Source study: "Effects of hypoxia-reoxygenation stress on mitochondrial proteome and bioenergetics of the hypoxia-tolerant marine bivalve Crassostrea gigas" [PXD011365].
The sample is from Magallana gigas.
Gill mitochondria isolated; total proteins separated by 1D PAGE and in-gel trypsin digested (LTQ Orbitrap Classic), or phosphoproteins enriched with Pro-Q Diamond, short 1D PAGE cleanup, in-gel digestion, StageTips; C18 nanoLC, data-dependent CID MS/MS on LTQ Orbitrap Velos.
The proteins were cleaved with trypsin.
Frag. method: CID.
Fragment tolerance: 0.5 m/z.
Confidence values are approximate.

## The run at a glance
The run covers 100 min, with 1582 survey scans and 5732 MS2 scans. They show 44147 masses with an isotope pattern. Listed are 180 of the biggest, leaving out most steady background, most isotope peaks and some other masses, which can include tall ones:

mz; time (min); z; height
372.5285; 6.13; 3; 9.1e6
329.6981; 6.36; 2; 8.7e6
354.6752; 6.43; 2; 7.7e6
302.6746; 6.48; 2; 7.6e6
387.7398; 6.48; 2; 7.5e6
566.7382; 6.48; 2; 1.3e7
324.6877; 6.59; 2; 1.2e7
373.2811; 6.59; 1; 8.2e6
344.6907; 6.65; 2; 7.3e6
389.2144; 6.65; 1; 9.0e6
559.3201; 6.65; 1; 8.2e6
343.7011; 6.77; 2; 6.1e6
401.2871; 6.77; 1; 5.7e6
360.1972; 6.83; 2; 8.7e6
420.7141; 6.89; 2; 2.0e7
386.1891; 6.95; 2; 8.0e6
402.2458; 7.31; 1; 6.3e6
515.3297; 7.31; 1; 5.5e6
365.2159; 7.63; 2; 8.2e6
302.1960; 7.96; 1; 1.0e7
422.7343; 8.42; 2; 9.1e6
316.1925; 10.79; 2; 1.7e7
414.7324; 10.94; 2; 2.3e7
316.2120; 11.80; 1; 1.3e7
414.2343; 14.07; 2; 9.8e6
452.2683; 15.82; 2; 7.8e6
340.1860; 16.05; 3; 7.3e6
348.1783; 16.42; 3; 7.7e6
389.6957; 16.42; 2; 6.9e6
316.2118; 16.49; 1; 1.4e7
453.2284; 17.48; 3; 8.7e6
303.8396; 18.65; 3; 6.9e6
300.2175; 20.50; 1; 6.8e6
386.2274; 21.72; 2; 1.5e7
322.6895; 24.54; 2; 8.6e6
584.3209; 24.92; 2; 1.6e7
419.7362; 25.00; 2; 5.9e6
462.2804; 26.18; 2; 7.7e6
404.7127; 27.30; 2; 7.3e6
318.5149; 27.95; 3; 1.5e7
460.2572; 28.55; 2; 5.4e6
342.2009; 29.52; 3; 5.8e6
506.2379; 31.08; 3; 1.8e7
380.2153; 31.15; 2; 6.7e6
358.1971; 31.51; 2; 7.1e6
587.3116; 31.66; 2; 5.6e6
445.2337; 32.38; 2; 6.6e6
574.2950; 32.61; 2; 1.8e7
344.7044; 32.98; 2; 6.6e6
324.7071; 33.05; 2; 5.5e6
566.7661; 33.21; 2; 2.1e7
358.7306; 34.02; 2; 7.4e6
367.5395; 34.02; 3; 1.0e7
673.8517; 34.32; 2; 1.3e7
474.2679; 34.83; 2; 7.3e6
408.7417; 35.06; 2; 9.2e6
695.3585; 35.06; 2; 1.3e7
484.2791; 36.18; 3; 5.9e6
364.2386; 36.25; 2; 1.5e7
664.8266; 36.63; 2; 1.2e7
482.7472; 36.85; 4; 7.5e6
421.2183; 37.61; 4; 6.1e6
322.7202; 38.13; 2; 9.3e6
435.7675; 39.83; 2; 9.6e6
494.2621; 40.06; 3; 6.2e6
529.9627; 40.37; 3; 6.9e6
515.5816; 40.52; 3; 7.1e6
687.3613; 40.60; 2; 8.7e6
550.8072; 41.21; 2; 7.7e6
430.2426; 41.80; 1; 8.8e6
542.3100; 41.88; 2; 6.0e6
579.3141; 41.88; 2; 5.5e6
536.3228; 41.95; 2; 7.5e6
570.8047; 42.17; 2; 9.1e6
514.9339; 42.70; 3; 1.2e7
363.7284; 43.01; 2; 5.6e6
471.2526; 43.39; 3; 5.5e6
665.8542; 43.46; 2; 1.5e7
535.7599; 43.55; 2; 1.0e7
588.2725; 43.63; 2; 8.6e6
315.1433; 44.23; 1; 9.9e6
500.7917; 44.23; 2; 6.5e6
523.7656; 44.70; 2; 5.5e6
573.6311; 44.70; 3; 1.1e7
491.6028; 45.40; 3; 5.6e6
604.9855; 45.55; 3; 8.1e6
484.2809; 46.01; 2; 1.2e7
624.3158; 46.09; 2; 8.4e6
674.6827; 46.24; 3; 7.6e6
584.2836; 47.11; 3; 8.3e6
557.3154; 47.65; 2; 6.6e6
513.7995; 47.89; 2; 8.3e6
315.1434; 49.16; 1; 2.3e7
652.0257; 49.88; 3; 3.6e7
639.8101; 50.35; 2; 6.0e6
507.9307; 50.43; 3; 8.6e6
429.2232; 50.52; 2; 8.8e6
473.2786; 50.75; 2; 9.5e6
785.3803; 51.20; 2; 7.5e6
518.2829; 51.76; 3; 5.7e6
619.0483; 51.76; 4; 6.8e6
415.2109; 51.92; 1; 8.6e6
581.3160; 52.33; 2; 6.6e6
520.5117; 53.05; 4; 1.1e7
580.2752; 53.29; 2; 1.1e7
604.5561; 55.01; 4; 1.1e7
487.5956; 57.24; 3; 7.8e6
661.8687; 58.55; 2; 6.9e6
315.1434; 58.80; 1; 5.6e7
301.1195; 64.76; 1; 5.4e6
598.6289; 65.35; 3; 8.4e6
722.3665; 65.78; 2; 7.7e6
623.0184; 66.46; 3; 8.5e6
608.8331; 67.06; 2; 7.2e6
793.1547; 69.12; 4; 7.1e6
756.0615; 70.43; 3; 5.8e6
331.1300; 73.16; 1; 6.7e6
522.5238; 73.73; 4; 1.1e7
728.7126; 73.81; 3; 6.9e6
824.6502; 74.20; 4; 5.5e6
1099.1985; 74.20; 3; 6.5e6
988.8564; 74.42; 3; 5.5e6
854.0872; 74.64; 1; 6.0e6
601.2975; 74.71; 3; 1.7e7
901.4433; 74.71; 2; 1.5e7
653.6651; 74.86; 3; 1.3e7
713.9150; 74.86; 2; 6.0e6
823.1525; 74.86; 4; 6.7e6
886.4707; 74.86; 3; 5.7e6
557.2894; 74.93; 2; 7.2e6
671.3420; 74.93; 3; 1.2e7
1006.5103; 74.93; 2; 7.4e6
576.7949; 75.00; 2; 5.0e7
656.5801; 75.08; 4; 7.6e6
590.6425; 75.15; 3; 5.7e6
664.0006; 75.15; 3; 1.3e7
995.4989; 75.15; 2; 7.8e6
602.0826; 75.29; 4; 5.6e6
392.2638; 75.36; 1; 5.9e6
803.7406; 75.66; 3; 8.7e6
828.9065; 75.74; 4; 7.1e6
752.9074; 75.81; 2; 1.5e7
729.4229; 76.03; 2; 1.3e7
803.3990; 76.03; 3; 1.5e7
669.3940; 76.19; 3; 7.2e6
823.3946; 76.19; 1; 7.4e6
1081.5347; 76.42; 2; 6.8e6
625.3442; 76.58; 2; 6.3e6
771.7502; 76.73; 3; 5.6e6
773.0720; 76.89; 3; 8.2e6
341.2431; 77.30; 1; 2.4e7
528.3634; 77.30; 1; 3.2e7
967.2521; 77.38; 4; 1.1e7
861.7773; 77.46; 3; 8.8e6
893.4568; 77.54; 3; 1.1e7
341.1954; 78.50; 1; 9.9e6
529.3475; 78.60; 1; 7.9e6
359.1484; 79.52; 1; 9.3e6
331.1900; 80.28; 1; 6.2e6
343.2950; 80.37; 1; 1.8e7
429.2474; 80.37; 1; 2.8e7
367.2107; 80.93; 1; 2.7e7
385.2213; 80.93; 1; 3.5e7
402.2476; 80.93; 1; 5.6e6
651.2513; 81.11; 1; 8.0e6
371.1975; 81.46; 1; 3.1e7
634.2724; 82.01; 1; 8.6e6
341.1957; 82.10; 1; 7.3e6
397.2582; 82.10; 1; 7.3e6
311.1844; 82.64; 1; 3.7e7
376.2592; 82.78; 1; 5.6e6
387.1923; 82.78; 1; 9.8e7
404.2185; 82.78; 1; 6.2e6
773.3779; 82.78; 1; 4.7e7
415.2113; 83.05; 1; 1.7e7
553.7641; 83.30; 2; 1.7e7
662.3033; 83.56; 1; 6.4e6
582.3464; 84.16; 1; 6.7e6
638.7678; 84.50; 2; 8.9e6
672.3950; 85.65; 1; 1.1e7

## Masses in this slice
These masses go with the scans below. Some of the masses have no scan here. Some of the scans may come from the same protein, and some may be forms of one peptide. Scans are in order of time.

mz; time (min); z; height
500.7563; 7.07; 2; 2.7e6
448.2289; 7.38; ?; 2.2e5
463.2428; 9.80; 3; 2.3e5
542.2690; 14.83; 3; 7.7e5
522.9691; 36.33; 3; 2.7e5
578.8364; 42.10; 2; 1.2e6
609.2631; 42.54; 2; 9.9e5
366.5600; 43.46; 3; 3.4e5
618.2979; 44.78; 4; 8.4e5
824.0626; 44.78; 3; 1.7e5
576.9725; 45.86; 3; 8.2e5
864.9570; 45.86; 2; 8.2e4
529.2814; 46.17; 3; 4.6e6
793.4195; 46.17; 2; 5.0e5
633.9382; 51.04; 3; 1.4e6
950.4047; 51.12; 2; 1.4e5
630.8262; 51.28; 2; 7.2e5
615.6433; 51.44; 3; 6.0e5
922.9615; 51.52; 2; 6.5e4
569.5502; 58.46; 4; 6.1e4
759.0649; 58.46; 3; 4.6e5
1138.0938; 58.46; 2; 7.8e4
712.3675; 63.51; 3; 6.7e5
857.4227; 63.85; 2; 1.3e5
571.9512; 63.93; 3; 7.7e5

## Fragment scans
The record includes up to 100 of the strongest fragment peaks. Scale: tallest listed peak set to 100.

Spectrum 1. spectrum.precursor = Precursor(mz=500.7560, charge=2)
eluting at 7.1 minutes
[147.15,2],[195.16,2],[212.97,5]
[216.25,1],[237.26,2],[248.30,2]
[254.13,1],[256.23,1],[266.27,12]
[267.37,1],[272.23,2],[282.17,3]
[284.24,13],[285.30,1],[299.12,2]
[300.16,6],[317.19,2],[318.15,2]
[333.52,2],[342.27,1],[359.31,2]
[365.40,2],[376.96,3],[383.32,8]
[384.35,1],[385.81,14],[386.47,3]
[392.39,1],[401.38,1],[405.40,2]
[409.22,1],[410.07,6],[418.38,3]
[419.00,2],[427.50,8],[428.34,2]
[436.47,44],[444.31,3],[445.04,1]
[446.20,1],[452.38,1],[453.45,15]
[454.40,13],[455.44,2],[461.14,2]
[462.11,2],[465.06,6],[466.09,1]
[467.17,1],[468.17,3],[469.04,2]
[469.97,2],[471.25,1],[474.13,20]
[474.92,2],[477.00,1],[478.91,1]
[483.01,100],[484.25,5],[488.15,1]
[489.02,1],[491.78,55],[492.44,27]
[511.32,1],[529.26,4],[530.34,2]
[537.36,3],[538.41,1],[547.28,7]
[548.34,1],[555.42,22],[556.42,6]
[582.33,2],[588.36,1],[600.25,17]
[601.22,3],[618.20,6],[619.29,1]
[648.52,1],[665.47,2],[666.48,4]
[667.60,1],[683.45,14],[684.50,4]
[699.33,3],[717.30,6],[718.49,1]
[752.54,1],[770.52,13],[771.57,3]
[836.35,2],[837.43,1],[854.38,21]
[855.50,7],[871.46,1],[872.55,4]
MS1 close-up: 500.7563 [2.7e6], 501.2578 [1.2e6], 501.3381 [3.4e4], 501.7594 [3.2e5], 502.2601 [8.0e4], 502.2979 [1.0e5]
Candidate: (ac)-STSQTAVHK
Match confidence: 99%
Source protein: Staphylococcal nuclease domain-containing protein 1 (A0A8W8JHY1, Magallana gigas)
Annotated peaks: 491.78 is precursor-H2O++, 436.47 is y8++, 555.42 is y5+, 854.38 is b8+, 600.25 is b6-H2O+, 683.45 is y6+, 385.81 is y7++, 770.52 is y7+, 284.24 is y2+, 266.27 is y2-H2O+, 383.32 is y3+, 547.28 is b5+, 855.50 is b8+ iso1, 717.30 is b7+, 300.16 is b3-H2O+, 618.20 is b6+, 556.42 is y5+ iso1, 666.48 is y6-NH3+, 684.50 is y6+ iso1, 529.26 is b5-H2O+, 537.36 is y5-H2O+, 699.33 is b7-H2O+, 771.57 is y7+ iso1, 665.47 is y6-H2O+, 147.15 is y1+, 548.34 is b5+ iso1, 619.29 is b6+ iso1, 718.49 is b7+ iso1, 384.35 is y3+ iso1, 667.60 is y6-NH3+ iso1

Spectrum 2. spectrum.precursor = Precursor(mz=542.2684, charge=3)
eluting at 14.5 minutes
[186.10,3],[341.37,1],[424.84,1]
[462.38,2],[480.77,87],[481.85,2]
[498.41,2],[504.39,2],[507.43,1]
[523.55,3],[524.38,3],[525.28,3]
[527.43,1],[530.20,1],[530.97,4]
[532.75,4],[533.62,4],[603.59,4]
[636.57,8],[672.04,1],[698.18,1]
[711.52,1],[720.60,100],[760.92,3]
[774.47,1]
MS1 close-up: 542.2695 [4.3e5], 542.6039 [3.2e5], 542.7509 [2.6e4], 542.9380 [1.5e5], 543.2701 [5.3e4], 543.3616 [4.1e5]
Candidate: NAPAPADSTDSTPKPR
Match confidence: 60%
Close rivals: something else, 40%
Source protein: Staphylococcal nuclease domain-containing protein 1 (A0A8W8JHY1, Magallana gigas), if the peptide is right
Annotated peaks: 720.60 is y14++, 480.77 is y14+++, 636.57 is y12++, 186.10 is b2+

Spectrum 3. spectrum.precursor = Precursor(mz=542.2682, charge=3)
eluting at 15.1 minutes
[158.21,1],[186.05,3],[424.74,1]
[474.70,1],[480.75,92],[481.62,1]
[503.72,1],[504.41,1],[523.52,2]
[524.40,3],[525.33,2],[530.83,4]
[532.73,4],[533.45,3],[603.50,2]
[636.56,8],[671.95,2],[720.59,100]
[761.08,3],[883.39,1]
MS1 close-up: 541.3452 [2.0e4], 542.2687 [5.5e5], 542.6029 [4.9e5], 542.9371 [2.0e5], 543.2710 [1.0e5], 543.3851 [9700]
Candidate: NAPAPADSTDSTPKPR
Match confidence: 60%
Close rivals: something else, 40%
Source protein: Staphylococcal nuclease domain-containing protein 1 (A0A8W8JHY1, Magallana gigas), if the peptide is right
Annotated peaks: 720.59 is y14++, 480.75 is y14+++, 636.56 is y12++, 186.05 is b2+

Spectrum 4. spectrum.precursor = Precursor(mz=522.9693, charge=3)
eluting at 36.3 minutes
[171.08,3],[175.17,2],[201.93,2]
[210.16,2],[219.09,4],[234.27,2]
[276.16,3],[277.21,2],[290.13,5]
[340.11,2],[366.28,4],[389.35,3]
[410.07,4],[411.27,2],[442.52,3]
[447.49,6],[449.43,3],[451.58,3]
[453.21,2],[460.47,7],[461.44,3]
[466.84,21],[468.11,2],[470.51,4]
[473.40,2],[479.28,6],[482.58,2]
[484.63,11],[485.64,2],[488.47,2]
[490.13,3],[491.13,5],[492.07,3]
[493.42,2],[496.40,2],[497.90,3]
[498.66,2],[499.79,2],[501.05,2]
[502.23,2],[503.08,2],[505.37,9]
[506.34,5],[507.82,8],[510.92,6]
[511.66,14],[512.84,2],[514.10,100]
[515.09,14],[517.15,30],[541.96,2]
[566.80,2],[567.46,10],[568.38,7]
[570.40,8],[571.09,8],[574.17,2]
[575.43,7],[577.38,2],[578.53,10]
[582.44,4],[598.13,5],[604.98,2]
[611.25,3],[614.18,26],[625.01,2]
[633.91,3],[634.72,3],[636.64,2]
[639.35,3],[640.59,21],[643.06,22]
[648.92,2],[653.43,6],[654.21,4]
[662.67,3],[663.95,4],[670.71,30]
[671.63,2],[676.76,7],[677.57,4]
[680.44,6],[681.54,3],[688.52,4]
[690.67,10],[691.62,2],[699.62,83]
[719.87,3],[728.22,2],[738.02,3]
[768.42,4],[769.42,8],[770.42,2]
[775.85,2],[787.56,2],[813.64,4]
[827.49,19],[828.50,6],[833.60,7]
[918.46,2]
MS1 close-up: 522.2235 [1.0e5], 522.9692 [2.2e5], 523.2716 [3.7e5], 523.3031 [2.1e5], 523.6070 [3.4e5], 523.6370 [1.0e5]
Candidate: QVLSGDAVVIRGQPK
Match confidence: 95%
Source protein: Staphylococcal nuclease domain-containing protein 1 (A0A8W8JHY1, Magallana gigas)
Annotated peaks: 670.71 is y13++, 517.15 is precursor-H2O+++, 614.18 is y12++, 484.63 is y9++, 567.46 is y5-H2O+

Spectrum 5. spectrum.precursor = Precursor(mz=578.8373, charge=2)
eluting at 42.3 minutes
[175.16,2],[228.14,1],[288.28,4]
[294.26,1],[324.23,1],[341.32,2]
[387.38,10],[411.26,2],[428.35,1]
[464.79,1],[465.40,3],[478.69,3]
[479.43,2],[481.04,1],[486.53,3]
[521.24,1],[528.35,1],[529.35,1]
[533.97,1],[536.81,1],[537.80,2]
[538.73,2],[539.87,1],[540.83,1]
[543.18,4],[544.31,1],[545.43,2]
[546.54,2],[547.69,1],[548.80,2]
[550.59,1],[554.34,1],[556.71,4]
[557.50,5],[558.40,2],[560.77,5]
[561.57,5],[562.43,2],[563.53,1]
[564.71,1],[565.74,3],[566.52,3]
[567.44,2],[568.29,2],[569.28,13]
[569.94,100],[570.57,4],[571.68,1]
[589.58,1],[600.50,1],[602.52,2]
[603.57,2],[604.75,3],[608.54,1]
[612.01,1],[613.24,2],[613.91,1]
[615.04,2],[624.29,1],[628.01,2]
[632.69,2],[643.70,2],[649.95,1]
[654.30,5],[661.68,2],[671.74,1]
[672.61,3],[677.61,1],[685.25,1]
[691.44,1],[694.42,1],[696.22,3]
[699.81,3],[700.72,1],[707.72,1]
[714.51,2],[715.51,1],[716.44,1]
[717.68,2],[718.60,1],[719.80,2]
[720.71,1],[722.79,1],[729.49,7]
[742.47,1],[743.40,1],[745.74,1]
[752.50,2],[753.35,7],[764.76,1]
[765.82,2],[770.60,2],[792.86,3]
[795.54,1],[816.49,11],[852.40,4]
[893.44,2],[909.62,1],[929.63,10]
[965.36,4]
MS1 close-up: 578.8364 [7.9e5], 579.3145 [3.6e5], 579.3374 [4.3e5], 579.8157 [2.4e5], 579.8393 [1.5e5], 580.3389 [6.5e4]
Candidate: QVLSGDAVVIR
Match confidence: 99%
Source protein: Staphylococcal nuclease domain-containing protein 1 (A0A8W8JHY1, Magallana gigas)
Annotated peaks: 569.94 is precursor-H2O++, 816.49 is y8+, 387.38 is y3+, 929.63 is y9+, 729.49 is y7+, 654.30 is b7-NH3+, 557.50 is y5+, 288.28 is y2+, 486.53 is y4+, 672.61 is y6+, 465.40 is y9++, 341.32 is b3+, 411.26 is b4-NH3+, 558.40 is y5+ iso1

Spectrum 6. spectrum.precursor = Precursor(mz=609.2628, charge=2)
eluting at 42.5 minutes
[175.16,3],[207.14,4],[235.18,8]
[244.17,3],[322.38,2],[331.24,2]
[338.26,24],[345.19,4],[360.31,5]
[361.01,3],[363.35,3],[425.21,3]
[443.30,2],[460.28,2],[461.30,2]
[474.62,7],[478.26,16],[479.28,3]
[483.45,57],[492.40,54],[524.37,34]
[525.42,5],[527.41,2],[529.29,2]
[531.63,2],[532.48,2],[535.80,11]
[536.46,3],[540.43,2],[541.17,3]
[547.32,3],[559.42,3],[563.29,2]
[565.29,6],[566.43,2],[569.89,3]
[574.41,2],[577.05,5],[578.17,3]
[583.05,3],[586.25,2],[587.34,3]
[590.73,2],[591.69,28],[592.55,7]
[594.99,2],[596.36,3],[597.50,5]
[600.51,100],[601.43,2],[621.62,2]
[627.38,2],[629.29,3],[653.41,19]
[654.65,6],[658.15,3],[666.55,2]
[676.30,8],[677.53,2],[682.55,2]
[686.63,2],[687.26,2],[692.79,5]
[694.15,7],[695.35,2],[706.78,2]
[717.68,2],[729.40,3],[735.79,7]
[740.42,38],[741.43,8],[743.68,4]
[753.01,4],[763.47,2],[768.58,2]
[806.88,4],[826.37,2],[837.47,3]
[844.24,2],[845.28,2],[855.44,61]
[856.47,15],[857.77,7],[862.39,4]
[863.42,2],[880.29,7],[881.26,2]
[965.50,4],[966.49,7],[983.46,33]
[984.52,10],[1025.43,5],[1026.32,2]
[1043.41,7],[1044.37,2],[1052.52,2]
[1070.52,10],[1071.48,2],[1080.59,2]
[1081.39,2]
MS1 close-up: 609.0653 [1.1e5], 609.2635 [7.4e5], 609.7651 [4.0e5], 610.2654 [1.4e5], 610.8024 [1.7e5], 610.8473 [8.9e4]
Candidate: FSQDSEWYR
Match confidence: 99%
Source protein: Staphylococcal nuclease domain-containing protein 1 (A0A8W8JHY1, Magallana gigas)
Annotated peaks: 600.51 is precursor-H2O++, 855.44 is y6+, 483.45 is y7-H2O++, 492.40 is y7++, 740.42 is y5+, 524.37 is y3+, 983.46 is y7+, 338.26 is y2+, 653.41 is y4+, 478.26 is b4+, 856.47 is y6+ iso1, 535.80 is y8++, 984.52 is y7+ iso1, 1070.52 is y8+, 235.18 is b2+, 741.43 is y5+ iso1, 676.30 is b6-H2O+, 966.49 is y7-NH3+, 1043.41 is b8+, 565.29 is b5+, 525.42 is y3+ iso1, 1025.43 is b8-H2O+, 345.19 is b3-H2O+, 862.39 is b7-H2O+, 965.50 is y7-H2O+, 207.14 is a2+, 837.47 is y6-H2O+, 479.28 is b4+ iso1, 547.32 is b5-H2O+, 175.16 is y1+, 363.35 is b3+, 1071.48 is y8+ iso1, 1052.52 is y8-H2O+, 1044.37 is b8+ iso1, 460.28 is b4-H2O+, 566.43 is b5+ iso1, 1026.32 is b8-H2O+ iso1

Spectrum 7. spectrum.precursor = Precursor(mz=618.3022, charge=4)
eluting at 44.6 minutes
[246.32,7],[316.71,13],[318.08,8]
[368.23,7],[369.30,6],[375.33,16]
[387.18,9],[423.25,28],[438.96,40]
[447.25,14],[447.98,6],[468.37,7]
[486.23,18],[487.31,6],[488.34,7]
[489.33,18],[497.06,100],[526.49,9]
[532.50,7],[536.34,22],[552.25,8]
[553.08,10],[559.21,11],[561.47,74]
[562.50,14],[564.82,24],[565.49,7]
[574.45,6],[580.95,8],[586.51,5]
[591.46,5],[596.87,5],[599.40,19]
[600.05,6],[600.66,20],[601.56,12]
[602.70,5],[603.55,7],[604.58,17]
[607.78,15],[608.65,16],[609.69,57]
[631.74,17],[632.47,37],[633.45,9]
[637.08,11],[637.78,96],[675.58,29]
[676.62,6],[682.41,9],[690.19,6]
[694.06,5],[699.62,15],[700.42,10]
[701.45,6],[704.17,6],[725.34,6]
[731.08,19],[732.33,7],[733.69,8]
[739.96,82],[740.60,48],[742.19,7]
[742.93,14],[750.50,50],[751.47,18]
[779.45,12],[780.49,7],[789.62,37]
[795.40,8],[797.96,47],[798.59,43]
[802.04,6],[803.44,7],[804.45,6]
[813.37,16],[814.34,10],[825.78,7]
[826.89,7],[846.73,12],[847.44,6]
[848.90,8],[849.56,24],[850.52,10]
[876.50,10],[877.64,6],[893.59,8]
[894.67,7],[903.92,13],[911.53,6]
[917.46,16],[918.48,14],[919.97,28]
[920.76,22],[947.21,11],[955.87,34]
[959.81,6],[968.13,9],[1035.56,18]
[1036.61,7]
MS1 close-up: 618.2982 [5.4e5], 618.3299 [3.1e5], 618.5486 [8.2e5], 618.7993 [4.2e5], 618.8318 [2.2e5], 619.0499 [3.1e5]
Candidate: RPNPAQDNVETKDEPFAWEAR
Match confidence: 90%
Source protein: Staphylococcal nuclease domain-containing protein 1 (A0A8W8JHY1, Magallana gigas)
Annotated peaks: 497.06 is b9++, 637.78 is b17+++, 739.96 is y12++ or y19+++, 561.47 is y4+ or b10++, 797.96 is b14++, 438.96 is y7++, 789.62 is y13++, 632.47 is y5+, 955.87 is b17++, 675.58 is y11++, 919.97 is b16++, 536.34 is b5+, 375.33 is y3+, 447.25 is b8++ or b4-H2O+, 903.92 is y15++, 846.73 is y14++ or b15++, 779.45 is y6+ or b7+, 876.50 is y7+, 633.45 is y5+ iso1, 968.13 is y16++, 893.59 is b8+, 368.23 is b3+, 246.32 is y2+, 877.64 is y7+ iso1

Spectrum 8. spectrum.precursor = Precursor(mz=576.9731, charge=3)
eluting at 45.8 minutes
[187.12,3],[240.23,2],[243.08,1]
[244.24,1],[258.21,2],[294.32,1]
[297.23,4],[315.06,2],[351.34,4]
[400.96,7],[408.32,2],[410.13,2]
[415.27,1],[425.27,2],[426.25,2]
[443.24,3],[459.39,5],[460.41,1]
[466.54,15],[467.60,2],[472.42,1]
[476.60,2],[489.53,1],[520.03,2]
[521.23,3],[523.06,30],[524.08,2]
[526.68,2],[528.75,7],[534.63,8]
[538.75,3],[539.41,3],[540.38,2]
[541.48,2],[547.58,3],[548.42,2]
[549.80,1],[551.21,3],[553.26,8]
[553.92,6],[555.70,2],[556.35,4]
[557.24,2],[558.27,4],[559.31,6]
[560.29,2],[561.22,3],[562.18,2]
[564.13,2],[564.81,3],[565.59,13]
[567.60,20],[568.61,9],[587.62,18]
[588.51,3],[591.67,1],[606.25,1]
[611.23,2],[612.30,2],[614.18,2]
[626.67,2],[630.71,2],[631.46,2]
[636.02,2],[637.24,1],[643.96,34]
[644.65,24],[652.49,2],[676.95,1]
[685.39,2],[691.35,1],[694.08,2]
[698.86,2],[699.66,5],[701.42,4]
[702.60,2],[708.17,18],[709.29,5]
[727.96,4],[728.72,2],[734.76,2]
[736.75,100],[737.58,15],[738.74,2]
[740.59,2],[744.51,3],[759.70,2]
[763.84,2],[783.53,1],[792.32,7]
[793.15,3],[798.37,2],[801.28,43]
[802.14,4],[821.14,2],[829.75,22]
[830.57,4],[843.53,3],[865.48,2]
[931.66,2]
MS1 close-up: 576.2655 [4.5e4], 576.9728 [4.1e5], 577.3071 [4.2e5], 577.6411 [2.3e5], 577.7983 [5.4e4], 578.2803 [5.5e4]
Candidate: AGEGQLEIMVNKGNIR
Match confidence: 99%
Source protein: Calponin-homology (CH) domain-containing protein (A0A8W8IQJ7, Magallana gigas)
Annotated peaks: 736.75 is y13++, 801.28 is y14++, 643.96 is y11++, 523.06 is y9++, 829.75 is y15++, 708.17 is y12++, 587.62 is y10++, 466.54 is y8++, 534.63 is y14+++, 459.39 is y4+, 556.35 is b6+, 701.42 is y6+, 443.24 is b5+, 258.21 is b3+, 685.39 is b7+, 702.60 is y6+ iso1, 557.24 is b6+ iso1, 460.41 is y4+ iso1

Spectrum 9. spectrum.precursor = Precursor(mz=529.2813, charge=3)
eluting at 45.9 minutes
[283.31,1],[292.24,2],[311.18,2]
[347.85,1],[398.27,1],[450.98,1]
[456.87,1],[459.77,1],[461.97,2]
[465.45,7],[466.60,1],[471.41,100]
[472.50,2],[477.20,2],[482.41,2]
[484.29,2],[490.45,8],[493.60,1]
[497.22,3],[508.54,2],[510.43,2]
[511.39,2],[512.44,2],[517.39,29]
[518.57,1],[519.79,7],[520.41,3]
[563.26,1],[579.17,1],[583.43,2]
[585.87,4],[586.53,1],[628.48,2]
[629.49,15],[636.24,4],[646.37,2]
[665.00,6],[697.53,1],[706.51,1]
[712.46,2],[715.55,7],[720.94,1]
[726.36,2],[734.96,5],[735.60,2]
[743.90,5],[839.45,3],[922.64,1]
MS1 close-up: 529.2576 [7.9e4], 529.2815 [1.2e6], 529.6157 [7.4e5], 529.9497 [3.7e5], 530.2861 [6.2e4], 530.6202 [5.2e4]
Candidate: VGTASFTPLETGIHR
Match confidence: 99%
Source protein: Calponin-homology (CH) domain-containing protein (A0A8W8IQJ7, Magallana gigas)
Annotated peaks: 471.41 is y13-H2O+++ or b14+++, 629.49 is y11++, 715.55 is y13++, 665.00 is y12++, 743.90 is y14++, 585.87 is y10++, 583.43 is y5+, 482.41 is y4+, 461.97 is y8++, 646.37 is b7-H2O+, 712.46 is y6+

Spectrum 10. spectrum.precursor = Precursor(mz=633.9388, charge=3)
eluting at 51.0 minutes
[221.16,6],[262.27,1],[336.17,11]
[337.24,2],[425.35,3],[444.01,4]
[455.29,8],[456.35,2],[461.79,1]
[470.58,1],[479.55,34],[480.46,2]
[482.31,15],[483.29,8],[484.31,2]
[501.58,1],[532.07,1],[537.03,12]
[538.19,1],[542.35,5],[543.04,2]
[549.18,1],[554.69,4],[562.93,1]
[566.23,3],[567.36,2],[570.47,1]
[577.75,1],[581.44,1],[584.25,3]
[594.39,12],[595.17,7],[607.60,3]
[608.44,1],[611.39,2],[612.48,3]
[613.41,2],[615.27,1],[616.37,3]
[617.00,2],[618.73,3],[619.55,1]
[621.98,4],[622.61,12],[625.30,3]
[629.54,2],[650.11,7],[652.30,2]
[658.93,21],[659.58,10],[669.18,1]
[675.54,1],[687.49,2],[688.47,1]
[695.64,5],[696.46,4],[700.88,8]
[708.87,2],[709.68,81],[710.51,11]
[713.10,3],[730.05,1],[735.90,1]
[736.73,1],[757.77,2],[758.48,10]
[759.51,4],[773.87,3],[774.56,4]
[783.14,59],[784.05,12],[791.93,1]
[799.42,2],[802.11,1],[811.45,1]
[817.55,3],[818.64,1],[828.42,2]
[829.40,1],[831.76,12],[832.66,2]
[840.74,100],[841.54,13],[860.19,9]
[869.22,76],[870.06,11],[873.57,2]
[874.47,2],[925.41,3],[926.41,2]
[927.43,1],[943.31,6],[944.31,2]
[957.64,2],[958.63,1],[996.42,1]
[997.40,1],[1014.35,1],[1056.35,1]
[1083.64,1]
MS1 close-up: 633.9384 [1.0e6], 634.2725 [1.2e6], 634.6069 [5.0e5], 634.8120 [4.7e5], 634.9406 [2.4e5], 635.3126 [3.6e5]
Candidate: YGDFTEDDAKEFGYSR
Match confidence: 99%
Source protein: Staphylococcal nuclease domain-containing protein 1 (A0A8W8JHY1, Magallana gigas)
Annotated peaks: 840.74 is y14++, 709.68 is y12++ or b12++, 869.22 is y15++, 783.14 is y13++, 479.55 is y8++, 658.93 is y11++, 482.31 is y4+, 594.39 is y10++, 537.03 is y9++, 336.17 is b3+, 758.48 is y6+, 455.29 is a4+, 943.31 is b8+, 221.16 is b2+, 759.51 is y6+ iso1, 925.41 is b8-H2O+, 566.23 is b5-H2O+, 425.35 is y3+, 584.25 is b5+, 944.31 is b8+ iso1, 828.42 is b7+, 957.64 is y8+, 926.41 is b8-H2O+ iso1, 829.40 is b7+ iso1, 958.63 is y8+ iso1

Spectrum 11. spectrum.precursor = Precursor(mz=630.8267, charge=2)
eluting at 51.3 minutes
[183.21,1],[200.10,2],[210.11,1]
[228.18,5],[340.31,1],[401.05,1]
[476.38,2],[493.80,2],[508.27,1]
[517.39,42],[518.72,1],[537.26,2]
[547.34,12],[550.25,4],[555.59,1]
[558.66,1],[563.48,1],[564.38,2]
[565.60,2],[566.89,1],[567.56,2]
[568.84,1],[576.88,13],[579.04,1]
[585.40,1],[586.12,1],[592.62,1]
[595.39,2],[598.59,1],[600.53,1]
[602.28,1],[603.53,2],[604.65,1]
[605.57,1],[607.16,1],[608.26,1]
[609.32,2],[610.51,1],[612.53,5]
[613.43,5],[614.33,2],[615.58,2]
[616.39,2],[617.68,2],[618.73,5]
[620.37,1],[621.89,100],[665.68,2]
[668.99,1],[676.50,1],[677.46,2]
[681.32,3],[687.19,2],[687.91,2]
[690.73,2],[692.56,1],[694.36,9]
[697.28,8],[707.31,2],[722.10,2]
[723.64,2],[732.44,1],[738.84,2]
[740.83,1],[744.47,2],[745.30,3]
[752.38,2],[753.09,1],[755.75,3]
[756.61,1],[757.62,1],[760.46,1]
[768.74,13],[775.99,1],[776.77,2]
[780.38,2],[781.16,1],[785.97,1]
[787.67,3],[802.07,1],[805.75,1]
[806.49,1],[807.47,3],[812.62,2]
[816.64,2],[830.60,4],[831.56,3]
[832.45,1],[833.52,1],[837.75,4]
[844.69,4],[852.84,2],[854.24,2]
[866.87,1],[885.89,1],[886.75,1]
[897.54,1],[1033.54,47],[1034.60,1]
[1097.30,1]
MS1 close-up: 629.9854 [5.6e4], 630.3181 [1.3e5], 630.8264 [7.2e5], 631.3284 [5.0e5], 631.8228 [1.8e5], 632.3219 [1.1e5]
Candidate: QVPELFAEEAK
Match confidence: 99%
Source protein: Staphylococcal nuclease domain-containing protein 1 (A0A8W8JHY1, Magallana gigas)
Annotated peaks: 621.89 is precursor-H2O++, 1033.54 is y9+, 517.39 is y9++, 547.34 is y5+, 694.36 is y6+, 228.18 is b2+, 550.25 is b5-NH3+, 807.47 is y7+, 476.38 is y4+, 1034.60 is y9+ iso1

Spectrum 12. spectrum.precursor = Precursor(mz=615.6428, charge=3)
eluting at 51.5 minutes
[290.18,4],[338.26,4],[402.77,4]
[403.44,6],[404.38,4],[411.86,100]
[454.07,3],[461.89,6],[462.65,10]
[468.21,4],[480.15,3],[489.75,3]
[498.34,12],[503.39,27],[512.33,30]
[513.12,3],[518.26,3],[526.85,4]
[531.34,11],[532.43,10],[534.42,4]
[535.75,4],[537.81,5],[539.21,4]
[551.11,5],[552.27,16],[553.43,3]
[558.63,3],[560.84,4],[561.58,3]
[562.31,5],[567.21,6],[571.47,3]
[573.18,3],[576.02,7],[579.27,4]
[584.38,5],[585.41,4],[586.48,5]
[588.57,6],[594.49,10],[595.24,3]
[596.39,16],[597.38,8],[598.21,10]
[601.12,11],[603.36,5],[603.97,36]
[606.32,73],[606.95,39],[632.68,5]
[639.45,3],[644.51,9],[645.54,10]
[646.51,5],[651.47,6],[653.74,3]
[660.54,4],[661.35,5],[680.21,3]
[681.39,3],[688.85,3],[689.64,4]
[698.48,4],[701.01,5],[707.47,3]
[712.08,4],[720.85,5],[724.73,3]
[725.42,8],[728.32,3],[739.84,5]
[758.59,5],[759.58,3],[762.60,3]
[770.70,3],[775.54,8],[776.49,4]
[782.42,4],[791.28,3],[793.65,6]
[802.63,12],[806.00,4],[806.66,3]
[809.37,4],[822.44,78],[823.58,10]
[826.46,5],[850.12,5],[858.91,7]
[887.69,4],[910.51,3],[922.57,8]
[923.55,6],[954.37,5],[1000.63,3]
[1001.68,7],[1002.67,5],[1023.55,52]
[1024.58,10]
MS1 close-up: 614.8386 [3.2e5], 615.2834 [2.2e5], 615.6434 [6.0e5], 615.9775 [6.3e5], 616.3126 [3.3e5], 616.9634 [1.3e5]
Candidate: AGLYRVDFTPEGAGTYK
Match confidence: 99%
Source protein: Calponin-homology (CH) domain-containing protein (A0A8W8IQJ7, Magallana gigas)
Annotated peaks: 411.86 is y8++, 822.44 is y8+, 1023.55 is b9+, 512.33 is b9++, 503.39 is b9-H2O++, 596.39 is y6+, 802.63 is y14++, 823.58 is y8+ iso1, 462.65 is y9++, 1024.58 is b9+ iso1, 922.57 is b8+, 725.42 is y7+, 775.54 is b7+, 776.49 is b7+ iso1, 468.21 is y4+, 660.54 is b6+

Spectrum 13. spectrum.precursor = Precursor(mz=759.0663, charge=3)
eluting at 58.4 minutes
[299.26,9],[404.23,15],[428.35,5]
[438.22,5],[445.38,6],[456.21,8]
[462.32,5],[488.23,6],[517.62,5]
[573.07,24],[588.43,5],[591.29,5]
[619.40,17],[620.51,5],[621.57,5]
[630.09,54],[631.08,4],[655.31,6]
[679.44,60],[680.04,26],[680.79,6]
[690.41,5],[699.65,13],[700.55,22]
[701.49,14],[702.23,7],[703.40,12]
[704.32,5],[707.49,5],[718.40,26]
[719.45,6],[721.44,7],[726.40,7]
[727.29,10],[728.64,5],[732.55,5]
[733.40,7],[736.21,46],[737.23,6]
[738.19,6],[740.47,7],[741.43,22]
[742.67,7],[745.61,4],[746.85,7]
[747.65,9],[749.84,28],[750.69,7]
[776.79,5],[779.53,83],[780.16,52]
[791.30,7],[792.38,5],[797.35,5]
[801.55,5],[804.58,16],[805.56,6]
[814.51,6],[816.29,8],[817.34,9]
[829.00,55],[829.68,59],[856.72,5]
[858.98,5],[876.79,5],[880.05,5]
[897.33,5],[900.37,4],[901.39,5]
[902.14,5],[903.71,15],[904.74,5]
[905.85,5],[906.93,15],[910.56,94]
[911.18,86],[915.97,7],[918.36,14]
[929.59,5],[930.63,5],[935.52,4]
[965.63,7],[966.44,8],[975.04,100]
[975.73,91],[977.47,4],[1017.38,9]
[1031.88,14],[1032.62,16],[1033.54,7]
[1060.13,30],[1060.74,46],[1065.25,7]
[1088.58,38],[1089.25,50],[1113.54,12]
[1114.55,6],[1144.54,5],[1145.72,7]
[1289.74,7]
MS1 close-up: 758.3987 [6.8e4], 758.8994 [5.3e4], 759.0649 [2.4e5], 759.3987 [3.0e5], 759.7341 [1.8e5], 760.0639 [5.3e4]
Candidate: VGGLEYVSLVNPETKEDVAQK
Match confidence: 99%
Source protein: Staphylococcal nuclease domain-containing protein 1 (A0A8W8JHY1, Magallana gigas)
Annotated peaks: 975.04 is y17++, 910.56 is y16++, 779.53 is y14++, 679.44 is y12++ or b13++, 829.00 is y15++, 630.09 is y11++, 736.21 is y13++, 1088.58 is y20++, 1060.13 is y19++, 718.40 is b7+, 573.07 is y10++, 619.40 is b6+, 906.93 is b17-H2O++, 1031.88 is y18++, 918.36 is y8+ or b9+, 1113.54 is b11-H2O+, 817.34 is y7+, 299.26 is a4+, 1017.38 is b10+, 456.21 is b5+, 965.63 is b18++, 915.97 is b17++, 445.38 is y4+, 1114.55 is b11-H2O+ iso1, 719.45 is b7+ iso1, 620.51 is b6+ iso1, 438.22 is b5-H2O+, 1144.54 is y10+

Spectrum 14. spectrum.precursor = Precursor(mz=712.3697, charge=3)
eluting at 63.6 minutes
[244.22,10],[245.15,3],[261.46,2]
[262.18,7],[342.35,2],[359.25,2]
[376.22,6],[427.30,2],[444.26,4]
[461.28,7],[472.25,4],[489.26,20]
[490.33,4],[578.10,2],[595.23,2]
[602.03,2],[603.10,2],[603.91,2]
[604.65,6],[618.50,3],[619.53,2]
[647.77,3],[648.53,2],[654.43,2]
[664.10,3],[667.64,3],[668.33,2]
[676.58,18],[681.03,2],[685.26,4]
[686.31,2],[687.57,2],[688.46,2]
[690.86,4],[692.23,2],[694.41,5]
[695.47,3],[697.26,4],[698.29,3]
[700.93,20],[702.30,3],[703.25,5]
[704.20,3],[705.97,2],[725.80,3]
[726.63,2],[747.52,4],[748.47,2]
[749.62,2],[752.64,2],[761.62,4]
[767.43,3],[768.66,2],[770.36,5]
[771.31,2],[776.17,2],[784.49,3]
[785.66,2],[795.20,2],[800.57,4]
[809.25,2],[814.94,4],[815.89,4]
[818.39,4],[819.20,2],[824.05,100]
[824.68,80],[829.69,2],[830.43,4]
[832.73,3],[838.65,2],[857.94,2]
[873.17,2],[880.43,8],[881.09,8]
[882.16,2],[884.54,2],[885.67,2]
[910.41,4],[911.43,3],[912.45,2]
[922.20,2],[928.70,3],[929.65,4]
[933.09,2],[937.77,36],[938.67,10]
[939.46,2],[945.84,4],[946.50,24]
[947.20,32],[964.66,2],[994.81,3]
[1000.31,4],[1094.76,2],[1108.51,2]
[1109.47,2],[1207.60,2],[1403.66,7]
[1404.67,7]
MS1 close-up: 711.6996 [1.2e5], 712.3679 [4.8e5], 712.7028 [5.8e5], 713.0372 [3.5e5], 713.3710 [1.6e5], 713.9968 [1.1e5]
Candidate: FNNLPVVGSPWHVEVTDPK
Match confidence: 99%
Source protein: Calponin-homology (CH) domain-containing protein (A0A8W8IQJ7, Magallana gigas)
Annotated peaks: 824.05 is y15++, 937.77 is y17++, 946.50 is b17++, 489.26 is b4+, 676.58 is y12++, 244.22 is y2+, 461.28 is a4+, 262.18 is b2+, 376.22 is b3+, 472.25 is b4-NH3+, 490.33 is b4+ iso1, 784.49 is b7+, 647.77 is y11++, 767.43 is b7-NH3+, 1207.60 is y10+, 688.46 is y6+, 838.65 is b15++, 785.66 is b7+ iso1

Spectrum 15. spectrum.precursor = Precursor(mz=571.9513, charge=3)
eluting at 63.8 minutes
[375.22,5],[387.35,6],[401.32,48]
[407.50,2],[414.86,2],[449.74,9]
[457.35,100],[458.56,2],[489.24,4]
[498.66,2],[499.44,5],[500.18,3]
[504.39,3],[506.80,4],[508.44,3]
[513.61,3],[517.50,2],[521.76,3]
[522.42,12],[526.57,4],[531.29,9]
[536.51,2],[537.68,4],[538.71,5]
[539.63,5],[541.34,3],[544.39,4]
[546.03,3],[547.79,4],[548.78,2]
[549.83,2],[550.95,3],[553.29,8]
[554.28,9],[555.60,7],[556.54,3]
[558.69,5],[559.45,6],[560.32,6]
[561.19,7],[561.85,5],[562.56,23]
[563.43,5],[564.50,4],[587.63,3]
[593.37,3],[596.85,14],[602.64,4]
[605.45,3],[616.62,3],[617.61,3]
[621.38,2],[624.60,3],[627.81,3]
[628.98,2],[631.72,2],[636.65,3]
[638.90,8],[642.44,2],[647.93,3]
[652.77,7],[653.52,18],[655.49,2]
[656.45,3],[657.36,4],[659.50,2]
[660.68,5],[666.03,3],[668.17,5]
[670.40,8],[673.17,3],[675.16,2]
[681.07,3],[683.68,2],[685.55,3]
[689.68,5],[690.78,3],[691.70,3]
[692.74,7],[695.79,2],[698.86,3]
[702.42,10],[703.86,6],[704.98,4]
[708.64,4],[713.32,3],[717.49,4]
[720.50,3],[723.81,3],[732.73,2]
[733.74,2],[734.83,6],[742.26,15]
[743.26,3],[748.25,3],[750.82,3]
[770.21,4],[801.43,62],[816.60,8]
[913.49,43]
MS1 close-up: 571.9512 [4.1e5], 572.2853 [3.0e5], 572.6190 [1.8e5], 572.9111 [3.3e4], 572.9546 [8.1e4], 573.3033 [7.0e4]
Candidate: GRPLYDVPYMFEAR
Match confidence: 99%
Source protein: Staphylococcal nuclease domain-containing protein 1 (A0A8W8JHY1, Magallana gigas)
Annotated peaks: 457.35 is y7++, 801.43 is b7+, 401.32 is b7++, 913.49 is y7+, 653.52 is y5+, 596.85 is b10++, 522.42 is y4+, 702.42 is b6+ or y11++, 449.74 is b8++, 531.29 is b9++, 816.60 is y6+, 670.40 is b11++, 553.29 is y13+++

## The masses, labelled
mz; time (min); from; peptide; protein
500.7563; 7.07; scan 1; (ac)-STSQTAVHK; Staphylococcal nuclease domain-containing protein 1 (A0A8W8JHY1)
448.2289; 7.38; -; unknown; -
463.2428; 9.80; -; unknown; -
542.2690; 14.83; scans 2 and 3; NAPAPADSTDSTPKPR (uncertain); Staphylococcal nuclease domain-containing protein 1 (A0A8W8JHY1), if the peptide is right
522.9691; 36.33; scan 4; QVLSGDAVVIRGQPK; Staphylococcal nuclease domain-containing protein 1 (A0A8W8JHY1)
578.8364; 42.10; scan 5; QVLSGDAVVIR; Staphylococcal nuclease domain-containing protein 1 (A0A8W8JHY1)
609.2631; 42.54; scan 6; FSQDSEWYR; Staphylococcal nuclease domain-containing protein 1 (A0A8W8JHY1)
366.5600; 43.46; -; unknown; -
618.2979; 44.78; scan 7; RPNPAQDNVETKDEPFAWEAR; Staphylococcal nuclease domain-containing protein 1 (A0A8W8JHY1)
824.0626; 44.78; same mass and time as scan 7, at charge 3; RPNPAQDNVETKDEPFAWEAR; Staphylococcal nuclease domain-containing protein 1 (A0A8W8JHY1)
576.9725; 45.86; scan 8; AGEGQLEIMVNKGNIR; Calponin-homology (CH) domain-containing protein (A0A8W8IQJ7)
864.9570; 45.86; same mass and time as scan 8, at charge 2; AGEGQLEIMVNKGNIR; Calponin-homology (CH) domain-containing protein (A0A8W8IQJ7)
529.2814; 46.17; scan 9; VGTASFTPLETGIHR; Calponin-homology (CH) domain-containing protein (A0A8W8IQJ7)
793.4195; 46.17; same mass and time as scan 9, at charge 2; VGTASFTPLETGIHR; Calponin-homology (CH) domain-containing protein (A0A8W8IQJ7)
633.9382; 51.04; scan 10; YGDFTEDDAKEFGYSR; Staphylococcal nuclease domain-containing protein 1 (A0A8W8JHY1)
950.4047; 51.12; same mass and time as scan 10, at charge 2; YGDFTEDDAKEFGYSR; Staphylococcal nuclease domain-containing protein 1 (A0A8W8JHY1)
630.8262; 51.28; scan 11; QVPELFAEEAK; Staphylococcal nuclease domain-containing protein 1 (A0A8W8JHY1)
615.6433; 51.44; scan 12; AGLYRVDFTPEGAGTYK; Calponin-homology (CH) domain-containing protein (A0A8W8IQJ7)
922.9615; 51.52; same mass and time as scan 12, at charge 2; AGLYRVDFTPEGAGTYK; Calponin-homology (CH) domain-containing protein (A0A8W8IQJ7)
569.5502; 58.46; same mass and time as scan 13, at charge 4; VGGLEYVSLVNPETKEDVAQK; Staphylococcal nuclease domain-containing protein 1 (A0A8W8JHY1)
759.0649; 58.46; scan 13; VGGLEYVSLVNPETKEDVAQK; Staphylococcal nuclease domain-containing protein 1 (A0A8W8JHY1)
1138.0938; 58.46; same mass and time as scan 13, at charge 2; VGGLEYVSLVNPETKEDVAQK; Staphylococcal nuclease domain-containing protein 1 (A0A8W8JHY1)
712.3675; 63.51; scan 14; FNNLPVVGSPWHVEVTDPK; Calponin-homology (CH) domain-containing protein (A0A8W8IQJ7)
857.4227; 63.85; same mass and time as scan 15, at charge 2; GRPLYDVPYMFEAR; Staphylococcal nuclease domain-containing protein 1 (A0A8W8JHY1)
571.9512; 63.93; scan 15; GRPLYDVPYMFEAR; Staphylococcal nuclease domain-containing protein 1 (A0A8W8JHY1)

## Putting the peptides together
- Scans 1, 4, 5, 6, 7, 10, 11, 13 and 15: 9 peptides of Staphylococcal nuclease domain-containing protein 1 (A0A8W8JHY1, Magallana gigas). These scans cover residues 2-10, 15-29, 51-71, 230-240, 385-398, 729-737, 821-841 and 882-897 of its 897 residues. Scans 2 and 3 may belong here too.
- Scans 8, 9, 12 and 14: 4 peptides of Calponin-homology (CH) domain-containing protein (A0A8W8IQJ7, Magallana gigas). These scans cover residues 404-418, 581-597, 782-800 and 916-931 of its 1542 residues.